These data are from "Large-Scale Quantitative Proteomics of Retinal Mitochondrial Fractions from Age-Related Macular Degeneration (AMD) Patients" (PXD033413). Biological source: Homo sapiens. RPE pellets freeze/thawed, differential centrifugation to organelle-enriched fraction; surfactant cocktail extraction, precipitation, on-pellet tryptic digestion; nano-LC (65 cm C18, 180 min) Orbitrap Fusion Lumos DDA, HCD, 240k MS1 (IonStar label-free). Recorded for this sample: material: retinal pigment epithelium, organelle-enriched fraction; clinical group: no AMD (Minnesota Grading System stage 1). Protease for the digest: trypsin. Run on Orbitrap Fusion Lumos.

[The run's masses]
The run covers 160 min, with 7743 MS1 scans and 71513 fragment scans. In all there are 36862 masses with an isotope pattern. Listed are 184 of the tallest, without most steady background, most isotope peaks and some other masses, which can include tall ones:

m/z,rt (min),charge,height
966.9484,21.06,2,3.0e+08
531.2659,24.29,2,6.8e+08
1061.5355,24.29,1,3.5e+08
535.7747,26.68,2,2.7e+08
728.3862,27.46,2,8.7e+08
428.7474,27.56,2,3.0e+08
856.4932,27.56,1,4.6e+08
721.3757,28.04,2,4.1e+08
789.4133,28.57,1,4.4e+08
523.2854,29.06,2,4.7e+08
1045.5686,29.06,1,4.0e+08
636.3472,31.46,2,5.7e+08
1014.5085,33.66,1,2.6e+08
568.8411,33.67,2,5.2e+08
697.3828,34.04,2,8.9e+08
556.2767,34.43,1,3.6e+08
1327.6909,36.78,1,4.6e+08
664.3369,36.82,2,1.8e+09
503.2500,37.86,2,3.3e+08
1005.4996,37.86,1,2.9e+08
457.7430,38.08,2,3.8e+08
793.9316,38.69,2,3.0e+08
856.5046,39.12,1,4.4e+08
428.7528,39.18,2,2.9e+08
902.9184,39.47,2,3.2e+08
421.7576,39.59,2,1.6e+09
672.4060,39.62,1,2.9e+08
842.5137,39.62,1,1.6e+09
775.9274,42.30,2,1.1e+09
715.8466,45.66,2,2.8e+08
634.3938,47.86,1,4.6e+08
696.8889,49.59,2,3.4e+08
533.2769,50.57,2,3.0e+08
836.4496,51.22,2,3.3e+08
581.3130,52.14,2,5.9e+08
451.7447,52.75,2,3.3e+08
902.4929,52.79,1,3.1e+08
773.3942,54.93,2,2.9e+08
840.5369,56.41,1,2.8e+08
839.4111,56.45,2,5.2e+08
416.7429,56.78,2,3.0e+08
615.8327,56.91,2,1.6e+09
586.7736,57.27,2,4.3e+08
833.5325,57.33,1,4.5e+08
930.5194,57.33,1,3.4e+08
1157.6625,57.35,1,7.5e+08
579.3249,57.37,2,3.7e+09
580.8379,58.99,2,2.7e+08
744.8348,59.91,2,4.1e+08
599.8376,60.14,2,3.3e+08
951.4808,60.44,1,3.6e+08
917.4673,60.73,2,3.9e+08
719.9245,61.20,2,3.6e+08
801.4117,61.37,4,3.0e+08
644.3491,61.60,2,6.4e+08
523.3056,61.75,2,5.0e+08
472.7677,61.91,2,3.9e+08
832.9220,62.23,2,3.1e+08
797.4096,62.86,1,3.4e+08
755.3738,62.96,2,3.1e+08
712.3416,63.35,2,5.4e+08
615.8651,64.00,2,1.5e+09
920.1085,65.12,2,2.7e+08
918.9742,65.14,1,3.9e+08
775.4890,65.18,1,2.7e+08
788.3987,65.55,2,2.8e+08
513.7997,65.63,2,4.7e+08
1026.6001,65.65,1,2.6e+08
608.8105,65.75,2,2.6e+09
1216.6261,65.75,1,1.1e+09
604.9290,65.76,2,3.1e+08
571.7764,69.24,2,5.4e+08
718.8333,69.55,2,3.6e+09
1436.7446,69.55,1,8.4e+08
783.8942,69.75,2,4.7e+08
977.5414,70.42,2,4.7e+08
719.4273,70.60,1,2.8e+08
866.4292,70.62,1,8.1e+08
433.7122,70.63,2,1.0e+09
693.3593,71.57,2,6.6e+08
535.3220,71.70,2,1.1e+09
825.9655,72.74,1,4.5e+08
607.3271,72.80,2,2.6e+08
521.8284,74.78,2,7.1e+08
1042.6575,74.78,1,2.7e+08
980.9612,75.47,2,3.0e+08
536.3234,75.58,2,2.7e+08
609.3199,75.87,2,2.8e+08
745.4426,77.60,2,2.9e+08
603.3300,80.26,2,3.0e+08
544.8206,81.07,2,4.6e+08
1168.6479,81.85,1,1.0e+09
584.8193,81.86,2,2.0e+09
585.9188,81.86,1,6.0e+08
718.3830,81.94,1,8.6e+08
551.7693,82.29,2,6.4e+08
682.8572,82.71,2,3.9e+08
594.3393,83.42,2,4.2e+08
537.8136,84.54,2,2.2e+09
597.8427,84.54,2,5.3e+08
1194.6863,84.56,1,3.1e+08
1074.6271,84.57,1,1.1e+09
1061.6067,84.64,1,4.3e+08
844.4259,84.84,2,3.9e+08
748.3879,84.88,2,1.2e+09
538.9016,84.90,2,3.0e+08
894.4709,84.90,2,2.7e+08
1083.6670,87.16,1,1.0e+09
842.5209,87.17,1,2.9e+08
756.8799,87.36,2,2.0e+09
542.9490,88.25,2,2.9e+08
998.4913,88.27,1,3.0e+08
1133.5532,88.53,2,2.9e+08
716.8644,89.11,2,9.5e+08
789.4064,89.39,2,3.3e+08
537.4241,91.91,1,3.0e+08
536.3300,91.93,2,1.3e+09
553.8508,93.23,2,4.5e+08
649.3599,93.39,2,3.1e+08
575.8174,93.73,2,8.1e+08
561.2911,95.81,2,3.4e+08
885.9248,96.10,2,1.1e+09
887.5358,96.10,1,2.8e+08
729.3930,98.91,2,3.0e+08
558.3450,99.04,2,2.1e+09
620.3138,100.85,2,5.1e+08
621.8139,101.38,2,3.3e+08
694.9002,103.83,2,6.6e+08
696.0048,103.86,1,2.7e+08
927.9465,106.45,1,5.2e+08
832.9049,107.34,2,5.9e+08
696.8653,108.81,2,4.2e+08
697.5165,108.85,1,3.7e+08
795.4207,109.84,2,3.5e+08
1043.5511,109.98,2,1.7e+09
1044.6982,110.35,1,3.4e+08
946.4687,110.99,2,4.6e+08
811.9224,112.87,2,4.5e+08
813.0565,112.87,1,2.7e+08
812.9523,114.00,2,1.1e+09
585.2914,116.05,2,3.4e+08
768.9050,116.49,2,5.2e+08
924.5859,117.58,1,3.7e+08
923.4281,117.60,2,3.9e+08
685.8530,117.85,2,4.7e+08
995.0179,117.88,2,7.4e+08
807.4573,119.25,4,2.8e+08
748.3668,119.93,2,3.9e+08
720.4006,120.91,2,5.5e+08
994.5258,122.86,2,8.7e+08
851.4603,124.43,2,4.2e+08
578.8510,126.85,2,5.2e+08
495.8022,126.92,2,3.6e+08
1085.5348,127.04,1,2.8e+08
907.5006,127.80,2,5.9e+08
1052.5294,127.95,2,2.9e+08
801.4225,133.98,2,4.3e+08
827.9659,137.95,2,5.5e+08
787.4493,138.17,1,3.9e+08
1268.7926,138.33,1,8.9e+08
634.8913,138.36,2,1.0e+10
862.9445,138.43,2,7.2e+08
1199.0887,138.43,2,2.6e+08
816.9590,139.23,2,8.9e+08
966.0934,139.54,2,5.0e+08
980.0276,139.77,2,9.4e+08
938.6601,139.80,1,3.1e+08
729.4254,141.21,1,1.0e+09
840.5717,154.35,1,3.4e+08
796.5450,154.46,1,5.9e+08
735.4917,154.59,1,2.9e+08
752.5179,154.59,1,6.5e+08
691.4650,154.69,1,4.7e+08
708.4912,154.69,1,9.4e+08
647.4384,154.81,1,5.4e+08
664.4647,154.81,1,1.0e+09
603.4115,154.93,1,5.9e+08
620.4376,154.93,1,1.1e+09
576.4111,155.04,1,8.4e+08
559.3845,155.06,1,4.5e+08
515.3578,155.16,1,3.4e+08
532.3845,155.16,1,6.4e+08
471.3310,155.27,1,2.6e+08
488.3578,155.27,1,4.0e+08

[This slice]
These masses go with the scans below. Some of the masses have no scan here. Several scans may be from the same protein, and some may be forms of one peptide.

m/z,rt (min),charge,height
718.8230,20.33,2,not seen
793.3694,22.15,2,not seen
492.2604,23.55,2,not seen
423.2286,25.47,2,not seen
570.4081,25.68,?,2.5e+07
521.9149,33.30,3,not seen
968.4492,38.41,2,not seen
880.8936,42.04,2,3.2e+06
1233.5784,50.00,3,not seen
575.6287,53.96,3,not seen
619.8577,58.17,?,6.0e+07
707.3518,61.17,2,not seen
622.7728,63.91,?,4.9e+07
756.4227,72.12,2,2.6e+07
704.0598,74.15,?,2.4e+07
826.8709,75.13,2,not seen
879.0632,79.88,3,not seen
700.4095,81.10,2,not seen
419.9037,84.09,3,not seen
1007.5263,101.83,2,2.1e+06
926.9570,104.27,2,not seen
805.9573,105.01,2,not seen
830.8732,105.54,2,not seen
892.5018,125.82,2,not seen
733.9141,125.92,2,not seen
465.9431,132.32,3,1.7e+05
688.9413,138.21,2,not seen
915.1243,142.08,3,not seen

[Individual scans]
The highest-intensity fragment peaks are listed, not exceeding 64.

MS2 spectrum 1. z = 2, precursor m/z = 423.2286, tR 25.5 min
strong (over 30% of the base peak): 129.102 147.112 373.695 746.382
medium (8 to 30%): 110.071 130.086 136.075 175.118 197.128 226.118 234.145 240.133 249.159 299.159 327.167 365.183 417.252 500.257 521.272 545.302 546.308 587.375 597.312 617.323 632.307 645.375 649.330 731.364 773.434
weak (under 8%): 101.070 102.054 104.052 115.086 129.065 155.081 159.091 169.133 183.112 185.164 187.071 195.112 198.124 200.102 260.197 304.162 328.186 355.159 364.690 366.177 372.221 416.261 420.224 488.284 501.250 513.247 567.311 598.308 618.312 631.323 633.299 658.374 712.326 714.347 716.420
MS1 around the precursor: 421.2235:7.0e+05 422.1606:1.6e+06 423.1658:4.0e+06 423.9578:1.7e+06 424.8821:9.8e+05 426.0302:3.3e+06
Ranked matches: {"VPQTWSK": "99%"}
Protein: Inactive phospholipase D5 (PLD5, Q8N7P1)
Interpreted peaks: [(147.11, "y1"), (234.15, "y2"), (420.22, "y3"), (521.27, "y4"), (649.33, "y5"), (746.38, "y6"), (373.70, "y6²⁺"), (197.13, "b2"), (129.10, "y1-H2O"), (130.09, "y1-NH3"), (631.32, "y5-H2O"), (632.31, "y5-NH3"), (364.69, "y6-H2O²⁺"), (365.18, "y6-NH3²⁺"), (169.13, "a2"), (198.12, "int. PQ-CO"), (226.12, "int. PQ"), (327.17, "int. PQT"), (513.25, "int. PQTW"), (101.07, "imm. Q"), (159.09, "imm. W")]

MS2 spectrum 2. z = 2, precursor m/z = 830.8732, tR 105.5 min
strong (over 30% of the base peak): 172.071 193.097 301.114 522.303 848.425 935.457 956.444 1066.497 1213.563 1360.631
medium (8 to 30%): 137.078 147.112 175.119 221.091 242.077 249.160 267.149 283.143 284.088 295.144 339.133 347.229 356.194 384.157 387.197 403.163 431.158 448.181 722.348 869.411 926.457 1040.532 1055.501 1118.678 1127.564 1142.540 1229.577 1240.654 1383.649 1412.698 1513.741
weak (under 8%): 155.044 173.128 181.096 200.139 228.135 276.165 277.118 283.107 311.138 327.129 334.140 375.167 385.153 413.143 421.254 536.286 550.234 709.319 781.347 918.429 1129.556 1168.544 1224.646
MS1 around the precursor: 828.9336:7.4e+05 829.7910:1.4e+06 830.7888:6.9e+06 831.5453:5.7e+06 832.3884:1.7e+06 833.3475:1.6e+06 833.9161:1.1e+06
Ranked matches: {"NGEFFMSPNDFVTR": "99%"}
Protein: Electrogenic aspartate/glutamate antiporter SLC25A13, mitochondrial (SLC25A13, Q9UJS0)
Interpreted peaks: [(175.12, "y1"), (276.17, "y2"), (522.30, "y4"), (848.43, "y7"), (935.46, "y8"), (1066.50, "y9"), (1213.56, "y10"), (1360.63, "y11"), (172.07, "b2"), (301.11, "b3"), (448.18, "b4"), (918.43, "y8-NH3"), (155.04, "b2-NH3"), (283.11, "b3-H2O"), (284.09, "b3-NH3"), (431.16, "b4-NH3"), (267.15, "int. FF-CO"), (277.12, "int. EF"), (295.14, "int. FF"), (327.13, "int. PND"), (334.14, "int. GEF")]

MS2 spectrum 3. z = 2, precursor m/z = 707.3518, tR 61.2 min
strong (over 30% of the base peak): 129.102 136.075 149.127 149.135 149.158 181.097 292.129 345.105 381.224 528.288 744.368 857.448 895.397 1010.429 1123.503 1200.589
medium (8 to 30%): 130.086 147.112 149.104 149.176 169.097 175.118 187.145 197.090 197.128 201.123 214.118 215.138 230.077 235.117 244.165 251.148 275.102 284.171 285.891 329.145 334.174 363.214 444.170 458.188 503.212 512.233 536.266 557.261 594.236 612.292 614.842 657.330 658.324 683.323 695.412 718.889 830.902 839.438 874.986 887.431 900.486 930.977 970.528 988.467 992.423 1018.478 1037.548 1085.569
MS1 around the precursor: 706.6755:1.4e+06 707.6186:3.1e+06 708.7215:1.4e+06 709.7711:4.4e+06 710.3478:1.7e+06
Ranked matches: {"VNDDLISEFPHK": "99%"}
Protein: Disks large homolog 3 (DLG3, Q92796)
Interpreted peaks: [(147.11, "y1"), (284.17, "y2"), (381.22, "y3"), (528.29, "y4"), (657.33, "y5"), (744.37, "y6"), (857.45, "y7"), (970.53, "y8"), (1085.57, "y9"), (1200.59, "y10"), (214.12, "b2"), (329.15, "b3"), (444.17, "b4"), (557.26, "b5"), (129.10, "y1-H2O"), (130.09, "y1-NH3"), (363.21, "y3-H2O"), (839.44, "y7-H2O"), (197.09, "b2-NH3"), (345.11, "int. NDD"), (458.19, "int. NDDL")]

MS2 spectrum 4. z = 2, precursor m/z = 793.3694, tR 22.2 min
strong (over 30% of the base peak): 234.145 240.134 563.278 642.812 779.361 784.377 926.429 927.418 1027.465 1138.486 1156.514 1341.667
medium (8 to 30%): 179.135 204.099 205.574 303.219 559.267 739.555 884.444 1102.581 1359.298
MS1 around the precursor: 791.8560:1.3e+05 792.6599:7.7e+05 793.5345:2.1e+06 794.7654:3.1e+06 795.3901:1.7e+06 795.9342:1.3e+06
Ranked matches: {"ATEKETFTDSNQSK": "99%"}
Protein: Tyrosine-protein phosphatase non-receptor type 13 (PTPN13, Q12923)
Interpreted peaks: [(234.15, "y2"), (563.28, "y5"), (779.36, "y7"), (926.43, "y8"), (1027.47, "y9"), (1156.51, "y10"), (642.81, "y11²⁺"), (559.27, "b5"), (1138.49, "y10-H2O"), (784.38, "prec-H2O²⁺")]

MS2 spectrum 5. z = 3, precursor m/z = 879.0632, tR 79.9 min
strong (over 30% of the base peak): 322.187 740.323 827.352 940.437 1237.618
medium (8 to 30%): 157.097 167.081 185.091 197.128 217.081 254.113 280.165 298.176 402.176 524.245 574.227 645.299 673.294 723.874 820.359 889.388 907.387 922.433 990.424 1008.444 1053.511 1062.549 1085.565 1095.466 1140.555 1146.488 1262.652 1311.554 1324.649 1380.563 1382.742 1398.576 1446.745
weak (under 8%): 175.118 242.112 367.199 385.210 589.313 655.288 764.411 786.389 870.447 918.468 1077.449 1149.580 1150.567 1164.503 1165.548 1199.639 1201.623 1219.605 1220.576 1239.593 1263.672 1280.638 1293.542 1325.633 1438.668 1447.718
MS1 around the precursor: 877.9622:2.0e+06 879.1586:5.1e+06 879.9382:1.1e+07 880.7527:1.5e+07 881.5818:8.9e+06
Ranked matches: {"TYHGDVFSTSSESPSIISSESDFR": "99%"}
Protein: Tyrosine-protein phosphatase non-receptor type 13 (PTPN13, Q12923)
Interpreted peaks: [(175.12, "y1"), (322.19, "y2"), (524.25, "y4"), (740.32, "y6"), (827.35, "y7"), (940.44, "y8"), (1053.51, "y9"), (1140.56, "y10"), (1237.62, "y11"), (1324.65, "y12"), (402.18, "b3"), (574.23, "b5"), (673.29, "b6"), (820.36, "b7"), (907.39, "b8"), (1008.44, "b9"), (1095.47, "b10"), (1311.55, "b12"), (1398.58, "b13"), (254.11, "y4-NH3²⁺"), (922.43, "y8-H2O"), (1219.61, "y11-H2O"), (1220.58, "y11-NH3"), (655.29, "b6-H2O"), (889.39, "b8-H2O"), (990.42, "b9-H2O"), (1077.45, "b10-H2O"), (1164.50, "b11-H2O"), (1293.54, "b12-H2O"), (1380.56, "b13-H2O"), (645.30, "a6"), (157.10, "int. SP-CO"), (167.08, "int. SP-H2O"), (185.09, "int. SP"), (217.08, "int. SE"), (280.17, "int. PSI-H2O"), (298.18, "int. PSI"), (385.21, "int. SPSI")]

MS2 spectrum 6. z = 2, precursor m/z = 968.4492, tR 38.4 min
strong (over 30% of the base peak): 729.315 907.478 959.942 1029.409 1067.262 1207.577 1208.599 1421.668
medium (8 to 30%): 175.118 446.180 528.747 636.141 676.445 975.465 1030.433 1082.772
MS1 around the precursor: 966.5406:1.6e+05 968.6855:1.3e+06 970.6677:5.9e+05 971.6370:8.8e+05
Ranked matches: {"RDNEVDGQDYHFVVSR": "90%"}
Protein: Disks large homolog 3 (DLG3, Q92796)
Interpreted peaks: [(175.12, "y1"), (907.48, "y7"), (1207.58, "y10"), (1421.67, "y12"), (729.32, "b6"), (1029.41, "b9"), (959.94, "prec-NH3²⁺")]

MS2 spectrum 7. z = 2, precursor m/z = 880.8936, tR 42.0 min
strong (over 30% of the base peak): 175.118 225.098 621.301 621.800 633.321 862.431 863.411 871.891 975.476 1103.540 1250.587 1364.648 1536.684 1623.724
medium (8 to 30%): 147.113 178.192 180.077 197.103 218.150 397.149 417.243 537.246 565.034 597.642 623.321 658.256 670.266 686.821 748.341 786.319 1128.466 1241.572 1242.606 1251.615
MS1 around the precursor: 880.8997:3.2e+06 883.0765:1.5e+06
Ranked matches: {"HSGDNFQLNDSEIER": "99%"}
Protein: Oxysterol-binding protein-related protein 8 (OSBPL8, Q9BZF1)
Interpreted peaks: [(175.12, "y1"), (417.24, "y3"), (633.32, "y5"), (748.34, "y6"), (975.48, "y8"), (1103.54, "y9"), (1250.59, "y10"), (1364.65, "y11"), (1536.68, "y13"), (1623.72, "y14"), (225.10, "b2"), (397.15, "b4"), (658.26, "b6"), (786.32, "b7"), (1128.47, "b10"), (197.10, "a2"), (871.89, "prec-H2O²⁺")]

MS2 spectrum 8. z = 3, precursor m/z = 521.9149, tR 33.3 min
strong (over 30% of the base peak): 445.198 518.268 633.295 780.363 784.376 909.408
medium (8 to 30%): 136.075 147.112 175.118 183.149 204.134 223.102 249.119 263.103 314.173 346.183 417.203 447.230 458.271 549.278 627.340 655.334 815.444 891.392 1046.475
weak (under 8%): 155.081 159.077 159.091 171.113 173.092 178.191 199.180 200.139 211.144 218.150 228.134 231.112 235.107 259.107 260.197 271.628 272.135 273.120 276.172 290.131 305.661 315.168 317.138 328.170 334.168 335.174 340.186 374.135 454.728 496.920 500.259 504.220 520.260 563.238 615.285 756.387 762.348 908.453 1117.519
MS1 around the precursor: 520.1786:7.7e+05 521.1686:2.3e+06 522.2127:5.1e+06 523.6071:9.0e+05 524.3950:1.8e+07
Ranked matches: {"RC[Carbamidomethyl]QPIEFDATGNR": "99%"}
Protein: Integrin alpha-V (ITGAV, P06756)
Interpreted peaks: [(175.12, "y1"), (346.18, "y3"), (447.23, "y4"), (518.27, "y5"), (633.30, "y6"), (780.36, "y7"), (909.41, "y8"), (317.14, "b2"), (445.20, "b3"), (223.10, "b3²⁺"), (271.63, "b4²⁺"), (655.33, "b5"), (328.17, "b5²⁺"), (784.38, "b6"), (1046.48, "b8"), (272.14, "y2-NH3"), (500.26, "y5-H2O"), (615.29, "y6-H2O"), (762.35, "y7-H2O"), (891.39, "y8-H2O"), (417.20, "a3"), (627.34, "a5"), (155.08, "int. AT-H2O"), (159.08, "int. TG"), (173.09, "int. AT"), (183.15, "int. PI-CO"), (211.14, "int. PI"), (235.11, "int. FD-CO"), (263.10, "int. FD"), (273.12, "int. TGN"), (340.19, "int. PIE")]

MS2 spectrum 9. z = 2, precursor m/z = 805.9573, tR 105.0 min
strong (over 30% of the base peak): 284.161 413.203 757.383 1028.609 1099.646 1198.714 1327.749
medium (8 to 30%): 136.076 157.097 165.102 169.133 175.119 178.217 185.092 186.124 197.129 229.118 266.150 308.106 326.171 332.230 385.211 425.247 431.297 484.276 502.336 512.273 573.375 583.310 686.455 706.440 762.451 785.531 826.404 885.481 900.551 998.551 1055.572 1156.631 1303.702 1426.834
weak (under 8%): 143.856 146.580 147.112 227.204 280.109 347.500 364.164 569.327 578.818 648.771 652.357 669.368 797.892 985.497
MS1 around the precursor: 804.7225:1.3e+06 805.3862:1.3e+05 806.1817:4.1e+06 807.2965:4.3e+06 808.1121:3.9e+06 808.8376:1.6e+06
Ranked matches: {"SPVEVAQDVLAAVGKK": "99%"}
Protein: Dehydrogenase/reductase SDR family member 7B (DHRS7B, Q6IAN0)
Interpreted peaks: [(147.11, "y1"), (332.23, "y3"), (431.30, "y4"), (502.34, "y5"), (573.38, "y6"), (686.46, "y7"), (785.53, "y8"), (900.55, "y9"), (1028.61, "y10"), (1099.65, "y11"), (1198.71, "y12"), (1327.75, "y13"), (1426.83, "y14"), (762.45, "y15²⁺"), (185.09, "b2"), (284.16, "b3"), (413.20, "b4"), (512.27, "b5"), (583.31, "b6"), (826.40, "b8"), (266.15, "b3-H2O"), (157.10, "a2"), (385.21, "a4"), (484.28, "a5"), (169.13, "int. PV-CO"), (186.12, "int. GK"), (197.13, "int. PV"), (229.12, "int. VE"), (326.17, "int. PVE")]

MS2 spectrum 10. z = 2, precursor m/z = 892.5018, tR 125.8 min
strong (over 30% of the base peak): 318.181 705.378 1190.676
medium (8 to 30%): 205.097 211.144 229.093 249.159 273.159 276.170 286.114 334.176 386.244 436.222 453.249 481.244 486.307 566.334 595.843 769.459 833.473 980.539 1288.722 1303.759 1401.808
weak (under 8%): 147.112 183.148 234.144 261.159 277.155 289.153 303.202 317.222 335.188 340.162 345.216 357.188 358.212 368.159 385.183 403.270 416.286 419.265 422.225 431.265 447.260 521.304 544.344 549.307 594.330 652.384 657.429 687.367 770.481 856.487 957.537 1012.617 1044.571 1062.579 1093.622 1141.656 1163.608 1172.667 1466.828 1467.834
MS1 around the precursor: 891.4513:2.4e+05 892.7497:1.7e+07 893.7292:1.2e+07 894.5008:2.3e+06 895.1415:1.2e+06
Ranked matches: {"FGLYLPLFKPSVSTSK": "99%"}
Protein: Electrogenic aspartate/glutamate antiporter SLC25A13, mitochondrial (SLC25A13, Q9UJS0)
Interpreted peaks: [(147.11, "y1"), (234.14, "y2"), (422.23, "y4"), (705.38, "y7"), (833.47, "y8"), (980.54, "y9"), (1093.62, "y10"), (1190.68, "y11"), (595.84, "y11²⁺"), (1303.76, "y12"), (652.38, "y12²⁺"), (1466.83, "y13"), (205.10, "b2"), (318.18, "b3"), (481.24, "b4"), (594.33, "b5"), (687.37, "y7-H2O"), (1172.67, "y11-H2O"), (453.25, "a4"), (566.33, "a5"), (183.15, "int. LP-CO"), (211.14, "int. LP"), (249.16, "int. LY-CO"), (261.16, "int. LF"), (276.17, "int. FK"), (277.16, "int. LY"), (334.18, "int. GLY"), (358.21, "int. PLF"), (447.26, "int. GLYL"), (486.31, "int. PLFK"), (1467.83, "y13 13C")]
Probable second peptide in the scan: NNGVLFENQLLQIGVK, charge 2, m/z 893.49; its peaks: b2 229.09, b3 286.11, y3 303.20, b4 385.18, y4 416.29, y5 544.34, y6 657.43, y9 1012.62, y10 1141.66, y11 1288.72, y12 1401.81

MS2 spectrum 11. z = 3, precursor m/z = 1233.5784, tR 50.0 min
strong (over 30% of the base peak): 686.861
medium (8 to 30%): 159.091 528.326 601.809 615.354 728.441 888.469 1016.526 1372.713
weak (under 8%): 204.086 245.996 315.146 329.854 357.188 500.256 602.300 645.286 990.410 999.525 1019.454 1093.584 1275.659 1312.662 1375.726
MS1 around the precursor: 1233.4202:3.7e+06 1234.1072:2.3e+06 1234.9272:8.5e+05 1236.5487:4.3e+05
Ranked matches: not identified

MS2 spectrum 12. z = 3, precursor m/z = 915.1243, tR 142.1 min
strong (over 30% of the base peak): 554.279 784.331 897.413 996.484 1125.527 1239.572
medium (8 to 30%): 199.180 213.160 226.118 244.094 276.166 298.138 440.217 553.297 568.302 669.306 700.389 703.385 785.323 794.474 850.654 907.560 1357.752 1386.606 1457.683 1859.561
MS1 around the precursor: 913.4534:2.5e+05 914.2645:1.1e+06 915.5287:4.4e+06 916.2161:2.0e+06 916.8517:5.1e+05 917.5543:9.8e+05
Ranked matches: {"LLKPAEAALYTDAFNEVIDDFMTR": "99%"}
Protein: Sterol 26-hydroxylase, mitochondrial (CYP27A1, Q02318)
Interpreted peaks: [(276.17, "y2"), (554.28, "y4"), (669.31, "y5"), (784.33, "y6"), (897.41, "y7"), (996.48, "y8"), (1125.53, "y9"), (1239.57, "y10"), (1457.68, "y12"), (794.47, "b8"), (907.56, "b9"), (1357.75, "b13"), (199.18, "a2"), (213.16, "int. VI"), (244.09, "int. NE"), (298.14, "int. PAE"), (440.22, "int. PAEAA"), (553.30, "int. PAEAAL")]

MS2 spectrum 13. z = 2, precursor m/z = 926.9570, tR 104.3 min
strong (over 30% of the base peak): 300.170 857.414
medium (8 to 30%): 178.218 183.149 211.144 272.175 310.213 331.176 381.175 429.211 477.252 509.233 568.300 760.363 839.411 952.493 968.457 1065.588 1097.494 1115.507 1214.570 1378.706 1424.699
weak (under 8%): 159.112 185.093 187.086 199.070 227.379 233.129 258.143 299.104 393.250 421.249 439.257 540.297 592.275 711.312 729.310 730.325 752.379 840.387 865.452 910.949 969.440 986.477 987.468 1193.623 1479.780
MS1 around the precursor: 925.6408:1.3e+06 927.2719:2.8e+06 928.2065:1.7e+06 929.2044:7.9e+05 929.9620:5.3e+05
Ranked matches: {"LWEPLVEEPPADQW[Oxidation]K": "75%"}
Protein: NADH dehydrogenase [ubiquinone] 1 alpha subcomplex subunit 5 (NDUFA5, Q16718), if the peptide is right
Interpreted peaks: [(477.25, "y3"), (592.28, "y4"), (760.36, "y6"), (857.41, "y7"), (986.48, "y8"), (1115.51, "y9"), (1214.57, "y10"), (1424.70, "y12"), (300.17, "b2"), (429.21, "b3"), (331.18, "y2-H2O"), (839.41, "y7-H2O"), (840.39, "y7-NH3"), (968.46, "y8-H2O"), (969.44, "y8-NH3"), (1097.49, "y9-H2O"), (272.18, "a2"), (183.15, "int. PL-CO"), (211.14, "int. PL"), (310.21, "int. PLV"), (381.18, "int. PPAD"), (439.26, "int. EPLV"), (509.23, "int. PPADQ"), (568.30, "int. PLVEE"), (711.31, "int. PPADQW[Oxidation]")]

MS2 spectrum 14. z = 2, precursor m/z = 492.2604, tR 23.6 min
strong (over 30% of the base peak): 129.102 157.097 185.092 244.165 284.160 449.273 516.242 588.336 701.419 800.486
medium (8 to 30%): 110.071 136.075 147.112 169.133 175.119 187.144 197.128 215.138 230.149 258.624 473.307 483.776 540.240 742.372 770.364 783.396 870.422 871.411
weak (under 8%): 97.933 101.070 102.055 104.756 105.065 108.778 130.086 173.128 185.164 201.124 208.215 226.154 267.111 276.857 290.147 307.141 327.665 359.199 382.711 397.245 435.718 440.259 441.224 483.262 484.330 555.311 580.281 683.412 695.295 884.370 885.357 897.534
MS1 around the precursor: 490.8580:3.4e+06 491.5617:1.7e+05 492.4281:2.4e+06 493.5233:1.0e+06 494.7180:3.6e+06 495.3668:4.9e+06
Ranked matches: {"ISPVAPEDR": "75%"}
Protein: Pleckstrin homology domain-containing family A member 7 (PLEKHA7, Q6IQ23), if the peptide is right
Interpreted peaks: [(175.12, "y1"), (290.15, "y2"), (516.24, "y4"), (258.62, "y4²⁺"), (783.40, "y7"), (870.42, "y8"), (435.72, "y8²⁺"), (201.12, "b2"), (397.25, "b4"), (173.13, "a2"), (483.26, "prec-H2O²⁺"), (102.06, "imm. E")]

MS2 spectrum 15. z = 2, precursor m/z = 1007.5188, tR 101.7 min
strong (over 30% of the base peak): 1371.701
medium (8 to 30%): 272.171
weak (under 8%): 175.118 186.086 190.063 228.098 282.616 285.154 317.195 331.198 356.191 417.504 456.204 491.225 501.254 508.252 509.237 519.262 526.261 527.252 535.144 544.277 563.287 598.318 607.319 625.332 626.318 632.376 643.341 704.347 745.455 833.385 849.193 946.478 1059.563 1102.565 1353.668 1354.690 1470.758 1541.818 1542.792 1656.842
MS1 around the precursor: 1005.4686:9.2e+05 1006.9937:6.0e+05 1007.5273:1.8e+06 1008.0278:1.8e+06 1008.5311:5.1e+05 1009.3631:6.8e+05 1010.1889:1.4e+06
Ranked matches: {"STGLNAVPSQILEGQW[Oxidation]AAR": "90%"}
Protein: Integrin alpha-V (ITGAV, P06756)
Interpreted peaks: [(175.12, "y1"), (317.20, "y3"), (519.26, "y4"), (704.35, "y6"), (833.39, "y7"), (946.48, "y8"), (1059.56, "y9"), (1371.70, "y12"), (1470.76, "y13"), (1541.82, "y14"), (544.28, "b6"), (643.34, "b7"), (501.25, "y4-H2O"), (1353.67, "y12-H2O"), (1354.69, "y12-NH3"), (228.10, "b3-H2O"), (456.20, "b5-NH3"), (526.26, "b6-H2O"), (527.25, "b6-NH3"), (625.33, "b7-H2O"), (626.32, "b7-NH3"), (186.09, "int. NA"), (285.15, "int. GLN"), (356.19, "int. GLNA")]

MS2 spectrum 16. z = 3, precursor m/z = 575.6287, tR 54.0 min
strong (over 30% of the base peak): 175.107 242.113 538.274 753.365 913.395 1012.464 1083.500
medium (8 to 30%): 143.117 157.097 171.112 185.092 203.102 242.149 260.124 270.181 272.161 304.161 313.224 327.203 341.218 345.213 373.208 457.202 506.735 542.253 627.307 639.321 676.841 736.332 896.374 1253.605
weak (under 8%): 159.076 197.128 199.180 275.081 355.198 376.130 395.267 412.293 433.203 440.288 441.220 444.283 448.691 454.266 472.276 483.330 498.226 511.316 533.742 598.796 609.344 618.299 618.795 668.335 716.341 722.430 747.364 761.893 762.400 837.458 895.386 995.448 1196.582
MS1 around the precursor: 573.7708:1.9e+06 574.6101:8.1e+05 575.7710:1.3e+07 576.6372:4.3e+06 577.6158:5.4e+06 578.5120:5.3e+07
Ranked matches: {"TTGLVGLAVC[Carbamidomethyl]NTPHER": "99%"}
Protein: NADH dehydrogenase [ubiquinone] 1 alpha subcomplex subunit 5 (NDUFA5, Q16718)
Interpreted peaks: [(304.16, "y2"), (441.22, "y3"), (538.27, "y4"), (639.32, "y5"), (753.37, "y6"), (913.40, "y7"), (457.20, "y7²⁺"), (1012.46, "y8"), (506.74, "y8²⁺"), (1083.50, "y9"), (542.25, "y9²⁺"), (1196.58, "y10"), (598.80, "y10²⁺"), (1253.61, "y11"), (627.31, "y11²⁺"), (676.84, "y12²⁺"), (761.89, "y14²⁺"), (203.10, "b2"), (260.12, "b3"), (373.21, "b4"), (472.28, "b5"), (736.33, "y6-NH3"), (895.39, "y7-H2O"), (896.37, "y7-NH3"), (448.69, "y7-NH3²⁺"), (498.23, "y8-NH3²⁺"), (533.74, "y9-NH3²⁺"), (618.30, "y11-H2O²⁺"), (618.80, "y11-NH3²⁺"), (185.09, "b2-H2O"), (242.11, "b3-H2O"), (355.20, "b4-H2O"), (454.27, "b5-H2O"), (175.11, "a2"), (345.21, "a4"), (444.28, "a5"), (143.12, "int. GL-CO"), (157.10, "int. VG"), (159.08, "int. TG"), (171.11, "int. GL"), (242.15, "int. GLA"), (270.18, "int. GLV"), (272.16, "int. TGL"), (275.08, "int. C[Carbamidomethyl]N"), (327.20, "int. GLVG"), (341.22, "int. VGLA"), (376.13, "int. C[Carbamidomethyl]NT"), (762.40, "y14²⁺ 13C")]

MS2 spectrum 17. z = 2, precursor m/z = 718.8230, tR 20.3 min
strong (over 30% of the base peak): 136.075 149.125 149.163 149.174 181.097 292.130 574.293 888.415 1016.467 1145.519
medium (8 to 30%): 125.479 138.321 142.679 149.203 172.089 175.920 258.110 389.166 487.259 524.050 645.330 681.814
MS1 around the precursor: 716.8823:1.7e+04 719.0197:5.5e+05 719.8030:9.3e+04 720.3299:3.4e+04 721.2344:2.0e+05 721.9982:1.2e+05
Ranked matches: {"YQEQGGEASPQSR": "99%"}
Protein: a variant or close relative of Drebrin-like protein (DBNL, Q9UJU6)
Interpreted peaks: [(487.26, "y4"), (574.29, "y5"), (645.33, "y6"), (888.42, "y9"), (1016.47, "y10"), (1145.52, "y11"), (292.13, "b2"), (258.11, "int. QE"), (136.08, "imm. Y")]

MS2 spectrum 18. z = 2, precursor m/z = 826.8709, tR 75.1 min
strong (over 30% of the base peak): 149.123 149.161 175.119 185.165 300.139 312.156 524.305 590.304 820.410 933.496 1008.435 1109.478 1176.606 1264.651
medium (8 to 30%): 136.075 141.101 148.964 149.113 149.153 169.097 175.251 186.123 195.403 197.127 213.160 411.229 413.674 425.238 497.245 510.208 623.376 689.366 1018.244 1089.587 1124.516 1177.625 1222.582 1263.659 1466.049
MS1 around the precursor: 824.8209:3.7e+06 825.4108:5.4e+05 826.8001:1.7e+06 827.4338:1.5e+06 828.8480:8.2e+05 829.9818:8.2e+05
Ranked matches: {"MPAMLTGLC[Carbamidomethyl]QGC[Carbamidomethyl]GTR": "90%"}
Protein: Cell surface hyaluronidase CEMIP2 (CEMIP2, Q9UHN6)
Interpreted peaks: [(175.12, "y1"), (1008.44, "y9"), (1109.48, "y10"), (1222.58, "y11"), (300.14, "b3")]

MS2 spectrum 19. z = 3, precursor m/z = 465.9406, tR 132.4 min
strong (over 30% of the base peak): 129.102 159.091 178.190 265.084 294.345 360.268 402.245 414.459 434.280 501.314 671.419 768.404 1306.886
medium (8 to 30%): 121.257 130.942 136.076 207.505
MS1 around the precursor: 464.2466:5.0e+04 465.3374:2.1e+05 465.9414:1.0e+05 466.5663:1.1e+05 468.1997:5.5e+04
Ranked matches: {"GVSVWPVGLVGGLR": "90%"}
Protein: Galactosylgalactosylxylosylprotein 3-beta-glucuronosyltransferase 3 (B3GAT3, O94766)
Interpreted peaks: [(402.25, "y4"), (501.31, "y5"), (671.42, "y7"), (434.28, "y9²⁺"), (129.10, "a2"), (159.09, "imm. W")]

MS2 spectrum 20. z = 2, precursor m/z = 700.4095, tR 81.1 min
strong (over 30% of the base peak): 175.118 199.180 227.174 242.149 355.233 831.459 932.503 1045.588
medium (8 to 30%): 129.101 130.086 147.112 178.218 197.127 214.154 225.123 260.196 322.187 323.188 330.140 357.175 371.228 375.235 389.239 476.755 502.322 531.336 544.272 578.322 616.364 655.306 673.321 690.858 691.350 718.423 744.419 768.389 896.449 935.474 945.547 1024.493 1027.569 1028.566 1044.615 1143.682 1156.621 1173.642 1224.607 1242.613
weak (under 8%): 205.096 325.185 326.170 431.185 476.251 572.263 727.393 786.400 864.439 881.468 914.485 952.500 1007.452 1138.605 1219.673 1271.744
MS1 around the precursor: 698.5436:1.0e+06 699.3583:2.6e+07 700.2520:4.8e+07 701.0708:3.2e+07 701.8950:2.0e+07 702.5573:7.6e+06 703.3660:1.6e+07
Ranked matches: {"LLQLTSQNIEIK": "99%"}
Protein: Inactive phospholipase D5 (PLD5, Q8N7P1)
Interpreted peaks: [(147.11, "y1"), (260.20, "y2"), (389.24, "y3"), (502.32, "y4"), (616.36, "y5"), (744.42, "y6"), (831.46, "y7"), (932.50, "y8"), (1045.59, "y9"), (1173.64, "y10"), (227.17, "b2"), (355.23, "b3"), (129.10, "y1-H2O"), (130.09, "y1-NH3"), (371.23, "y3-H2O"), (727.39, "y6-NH3"), (914.49, "y8-H2O"), (1027.57, "y9-H2O"), (1028.57, "y9-NH3"), (1156.62, "y10-NH3"), (578.32, "y10-H2O²⁺"), (881.47, "b8-NH3"), (199.18, "a2"), (214.15, "int. LQ-CO"), (242.15, "int. LQ"), (330.14, "int. SQN"), (357.18, "int. NIE"), (431.19, "int. TSQN")]

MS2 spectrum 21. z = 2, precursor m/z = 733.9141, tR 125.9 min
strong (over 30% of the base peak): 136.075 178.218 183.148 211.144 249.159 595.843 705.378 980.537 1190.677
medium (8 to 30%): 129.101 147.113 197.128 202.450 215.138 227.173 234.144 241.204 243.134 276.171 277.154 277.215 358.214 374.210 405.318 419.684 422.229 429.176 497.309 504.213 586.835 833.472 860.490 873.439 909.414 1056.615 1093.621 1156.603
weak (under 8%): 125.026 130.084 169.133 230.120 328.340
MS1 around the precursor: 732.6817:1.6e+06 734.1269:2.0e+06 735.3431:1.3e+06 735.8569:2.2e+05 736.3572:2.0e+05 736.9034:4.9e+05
Relative to scan 10, this peptide measures about 317.18 Da lighter. Recurring here: scan 10's y2, y4, y7, y8, y9, y10, y11 and y11²⁺. Shifted by that mass: that scan's b5 to 277.15 (b2 here).
Ranked matches: {"YLPLFKPSVSTSK": "99%"}
Protein: Electrogenic aspartate/glutamate antiporter SLC25A13, mitochondrial (SLC25A13, Q9UJS0)
Interpreted peaks: [(147.11, "y1"), (234.14, "y2"), (422.23, "y4"), (705.38, "y7"), (833.47, "y8"), (980.54, "y9"), (1093.62, "y10"), (1190.68, "y11"), (595.84, "y11²⁺"), (277.15, "b2"), (374.21, "b3"), (129.10, "y1-H2O"), (130.08, "y1-NH3"), (586.84, "y11-H2O²⁺"), (249.16, "a2"), (183.15, "int. LP-CO"), (211.14, "int. LP"), (276.17, "int. FK"), (358.21, "int. PLF"), (136.08, "imm. Y")]

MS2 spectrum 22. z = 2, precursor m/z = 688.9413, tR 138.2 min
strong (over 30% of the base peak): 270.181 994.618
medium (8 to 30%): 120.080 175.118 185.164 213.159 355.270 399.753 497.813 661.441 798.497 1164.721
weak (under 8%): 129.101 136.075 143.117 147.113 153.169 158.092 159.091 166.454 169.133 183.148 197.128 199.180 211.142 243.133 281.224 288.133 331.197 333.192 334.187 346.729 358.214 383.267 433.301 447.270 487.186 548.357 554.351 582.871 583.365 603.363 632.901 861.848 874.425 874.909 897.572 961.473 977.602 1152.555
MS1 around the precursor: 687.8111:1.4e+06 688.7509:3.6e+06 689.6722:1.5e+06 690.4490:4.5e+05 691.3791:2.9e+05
Ranked matches: {"LVGLPVHLLFLR": "99%"}
Protein: Uncharacterized protein C6orf136 (C6orf136, Q5SQH8)
Interpreted peaks: [(175.12, "y1"), (548.36, "y4"), (661.44, "y5"), (798.50, "y6"), (399.75, "y6²⁺"), (897.57, "y7"), (994.62, "y8"), (497.81, "y8²⁺"), (554.35, "y9²⁺"), (1164.72, "y10"), (582.87, "y10²⁺"), (213.16, "b2"), (270.18, "b3"), (383.27, "b4"), (158.09, "y1-NH3"), (977.60, "y8-NH3"), (185.16, "a2"), (355.27, "a4"), (169.13, "int. PV-CO"), (183.15, "int. LP-CO"), (197.13, "int. PV"), (211.14, "int. LP"), (334.19, "int. PVH"), (447.27, "int. LPVH"), (120.08, "imm. F")]

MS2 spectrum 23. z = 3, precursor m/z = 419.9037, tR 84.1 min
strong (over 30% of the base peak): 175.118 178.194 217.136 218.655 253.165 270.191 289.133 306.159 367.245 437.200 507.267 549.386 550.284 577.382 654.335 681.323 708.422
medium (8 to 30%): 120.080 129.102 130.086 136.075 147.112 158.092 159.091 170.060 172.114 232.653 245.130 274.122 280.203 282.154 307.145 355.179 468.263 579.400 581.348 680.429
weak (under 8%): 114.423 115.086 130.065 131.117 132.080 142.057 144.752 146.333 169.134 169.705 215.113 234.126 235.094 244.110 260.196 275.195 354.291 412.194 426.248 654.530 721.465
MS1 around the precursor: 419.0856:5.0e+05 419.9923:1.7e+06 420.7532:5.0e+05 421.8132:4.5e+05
Ranked matches: {"LRPPIMIMMR": "99%"}
Protein: Lanosterol 14-alpha demethylase (CYP51A1, Q16850)
Interpreted peaks: [(175.12, "y1"), (306.16, "y2"), (437.20, "y3"), (550.28, "y4"), (681.32, "y5"), (270.19, "b2"), (367.25, "b3"), (232.65, "b4²⁺"), (577.38, "b5"), (708.42, "b6"), (158.09, "y1-NH3"), (289.13, "y2-NH3"), (253.17, "b2-NH3"), (468.26, "b8-NH3²⁺"), (549.39, "a5"), (680.43, "a6"), (217.14, "int. IM-CO"), (245.13, "int. IM")]

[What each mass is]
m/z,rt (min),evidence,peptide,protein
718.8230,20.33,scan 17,YQEQGGEASPQSR,a variant or close relative of DBNL
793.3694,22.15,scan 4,ATEKETFTDSNQSK,PTPN13
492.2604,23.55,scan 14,ISPVAPEDR (uncertain),"PLEKHA7, if the peptide is right"
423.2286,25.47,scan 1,VPQTWSK,PLD5
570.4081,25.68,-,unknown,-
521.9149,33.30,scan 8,RC[Carbamidomethyl]QPIEFDATGNR,ITGAV
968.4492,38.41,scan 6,RDNEVDGQDYHFVVSR,DLG3
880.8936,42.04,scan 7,HSGDNFQLNDSEIER,OSBPL8
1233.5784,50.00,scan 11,unknown,-
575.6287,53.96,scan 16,TTGLVGLAVC[Carbamidomethyl]NTPHER,NDUFA5
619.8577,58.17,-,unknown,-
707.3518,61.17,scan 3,VNDDLISEFPHK,DLG3
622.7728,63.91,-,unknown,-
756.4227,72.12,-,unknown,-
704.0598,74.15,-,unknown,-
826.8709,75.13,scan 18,MPAMLTGLC[Carbamidomethyl]QGC[Carbamidomethyl]GTR,CEMIP2
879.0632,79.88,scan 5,TYHGDVFSTSSESPSIISSESDFR,PTPN13
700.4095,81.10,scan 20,LLQLTSQNIEIK,PLD5
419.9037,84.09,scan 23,LRPPIMIMMR,CYP51A1
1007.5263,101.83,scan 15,STGLNAVPSQILEGQW[Oxidation]AAR,ITGAV
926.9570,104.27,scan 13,LWEPLVEEPPADQW[Oxidation]K (uncertain),"NDUFA5, if the peptide is right"
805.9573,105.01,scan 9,SPVEVAQDVLAAVGKK,DHRS7B
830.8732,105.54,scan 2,NGEFFMSPNDFVTR,SLC25A13
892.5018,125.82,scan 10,FGLYLPLFKPSVSTSK,SLC25A13
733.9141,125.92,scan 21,YLPLFKPSVSTSK,SLC25A13
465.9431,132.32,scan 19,GVSVWPVGLVGGLR,B3GAT3
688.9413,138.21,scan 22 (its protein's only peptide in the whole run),LVGLPVHLLFLR,C6orf136 (rests on one peptide)
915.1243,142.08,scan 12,LLKPAEAALYTDAFNEVIDDFMTR,CYP27A1

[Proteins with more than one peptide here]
- Scans 1 and 20: 2 peptides of Inactive phospholipase D5 (PLD5, Q8N7P1). These scans cover residues 173-184 and 279-285 of its 536 residues.
- Scans 2, 10 and 21: 3 peptides of Electrogenic aspartate/glutamate antiporter SLC25A13, mitochondrial (SLC25A13, Q9UJS0). These scans cover residues 30-43 and 654-669 of its 675 residues.
- Scans 3 and 6: 2 peptides of Disks large homolog 3 (DLG3, Q92796). These scans cover residues 640-651 and 664-679 of its 817 residues.
- Scans 4 and 5: 2 peptides of Tyrosine-protein phosphatase non-receptor type 13 (PTPN13, Q12923). These scans cover residues 406-429 and 1290-1303 of its 2485 residues.
- Scans 8 and 15: 2 peptides of Integrin alpha-V (ITGAV, P06756). These scans cover residues 96-108 and 410-428 of its 1048 residues.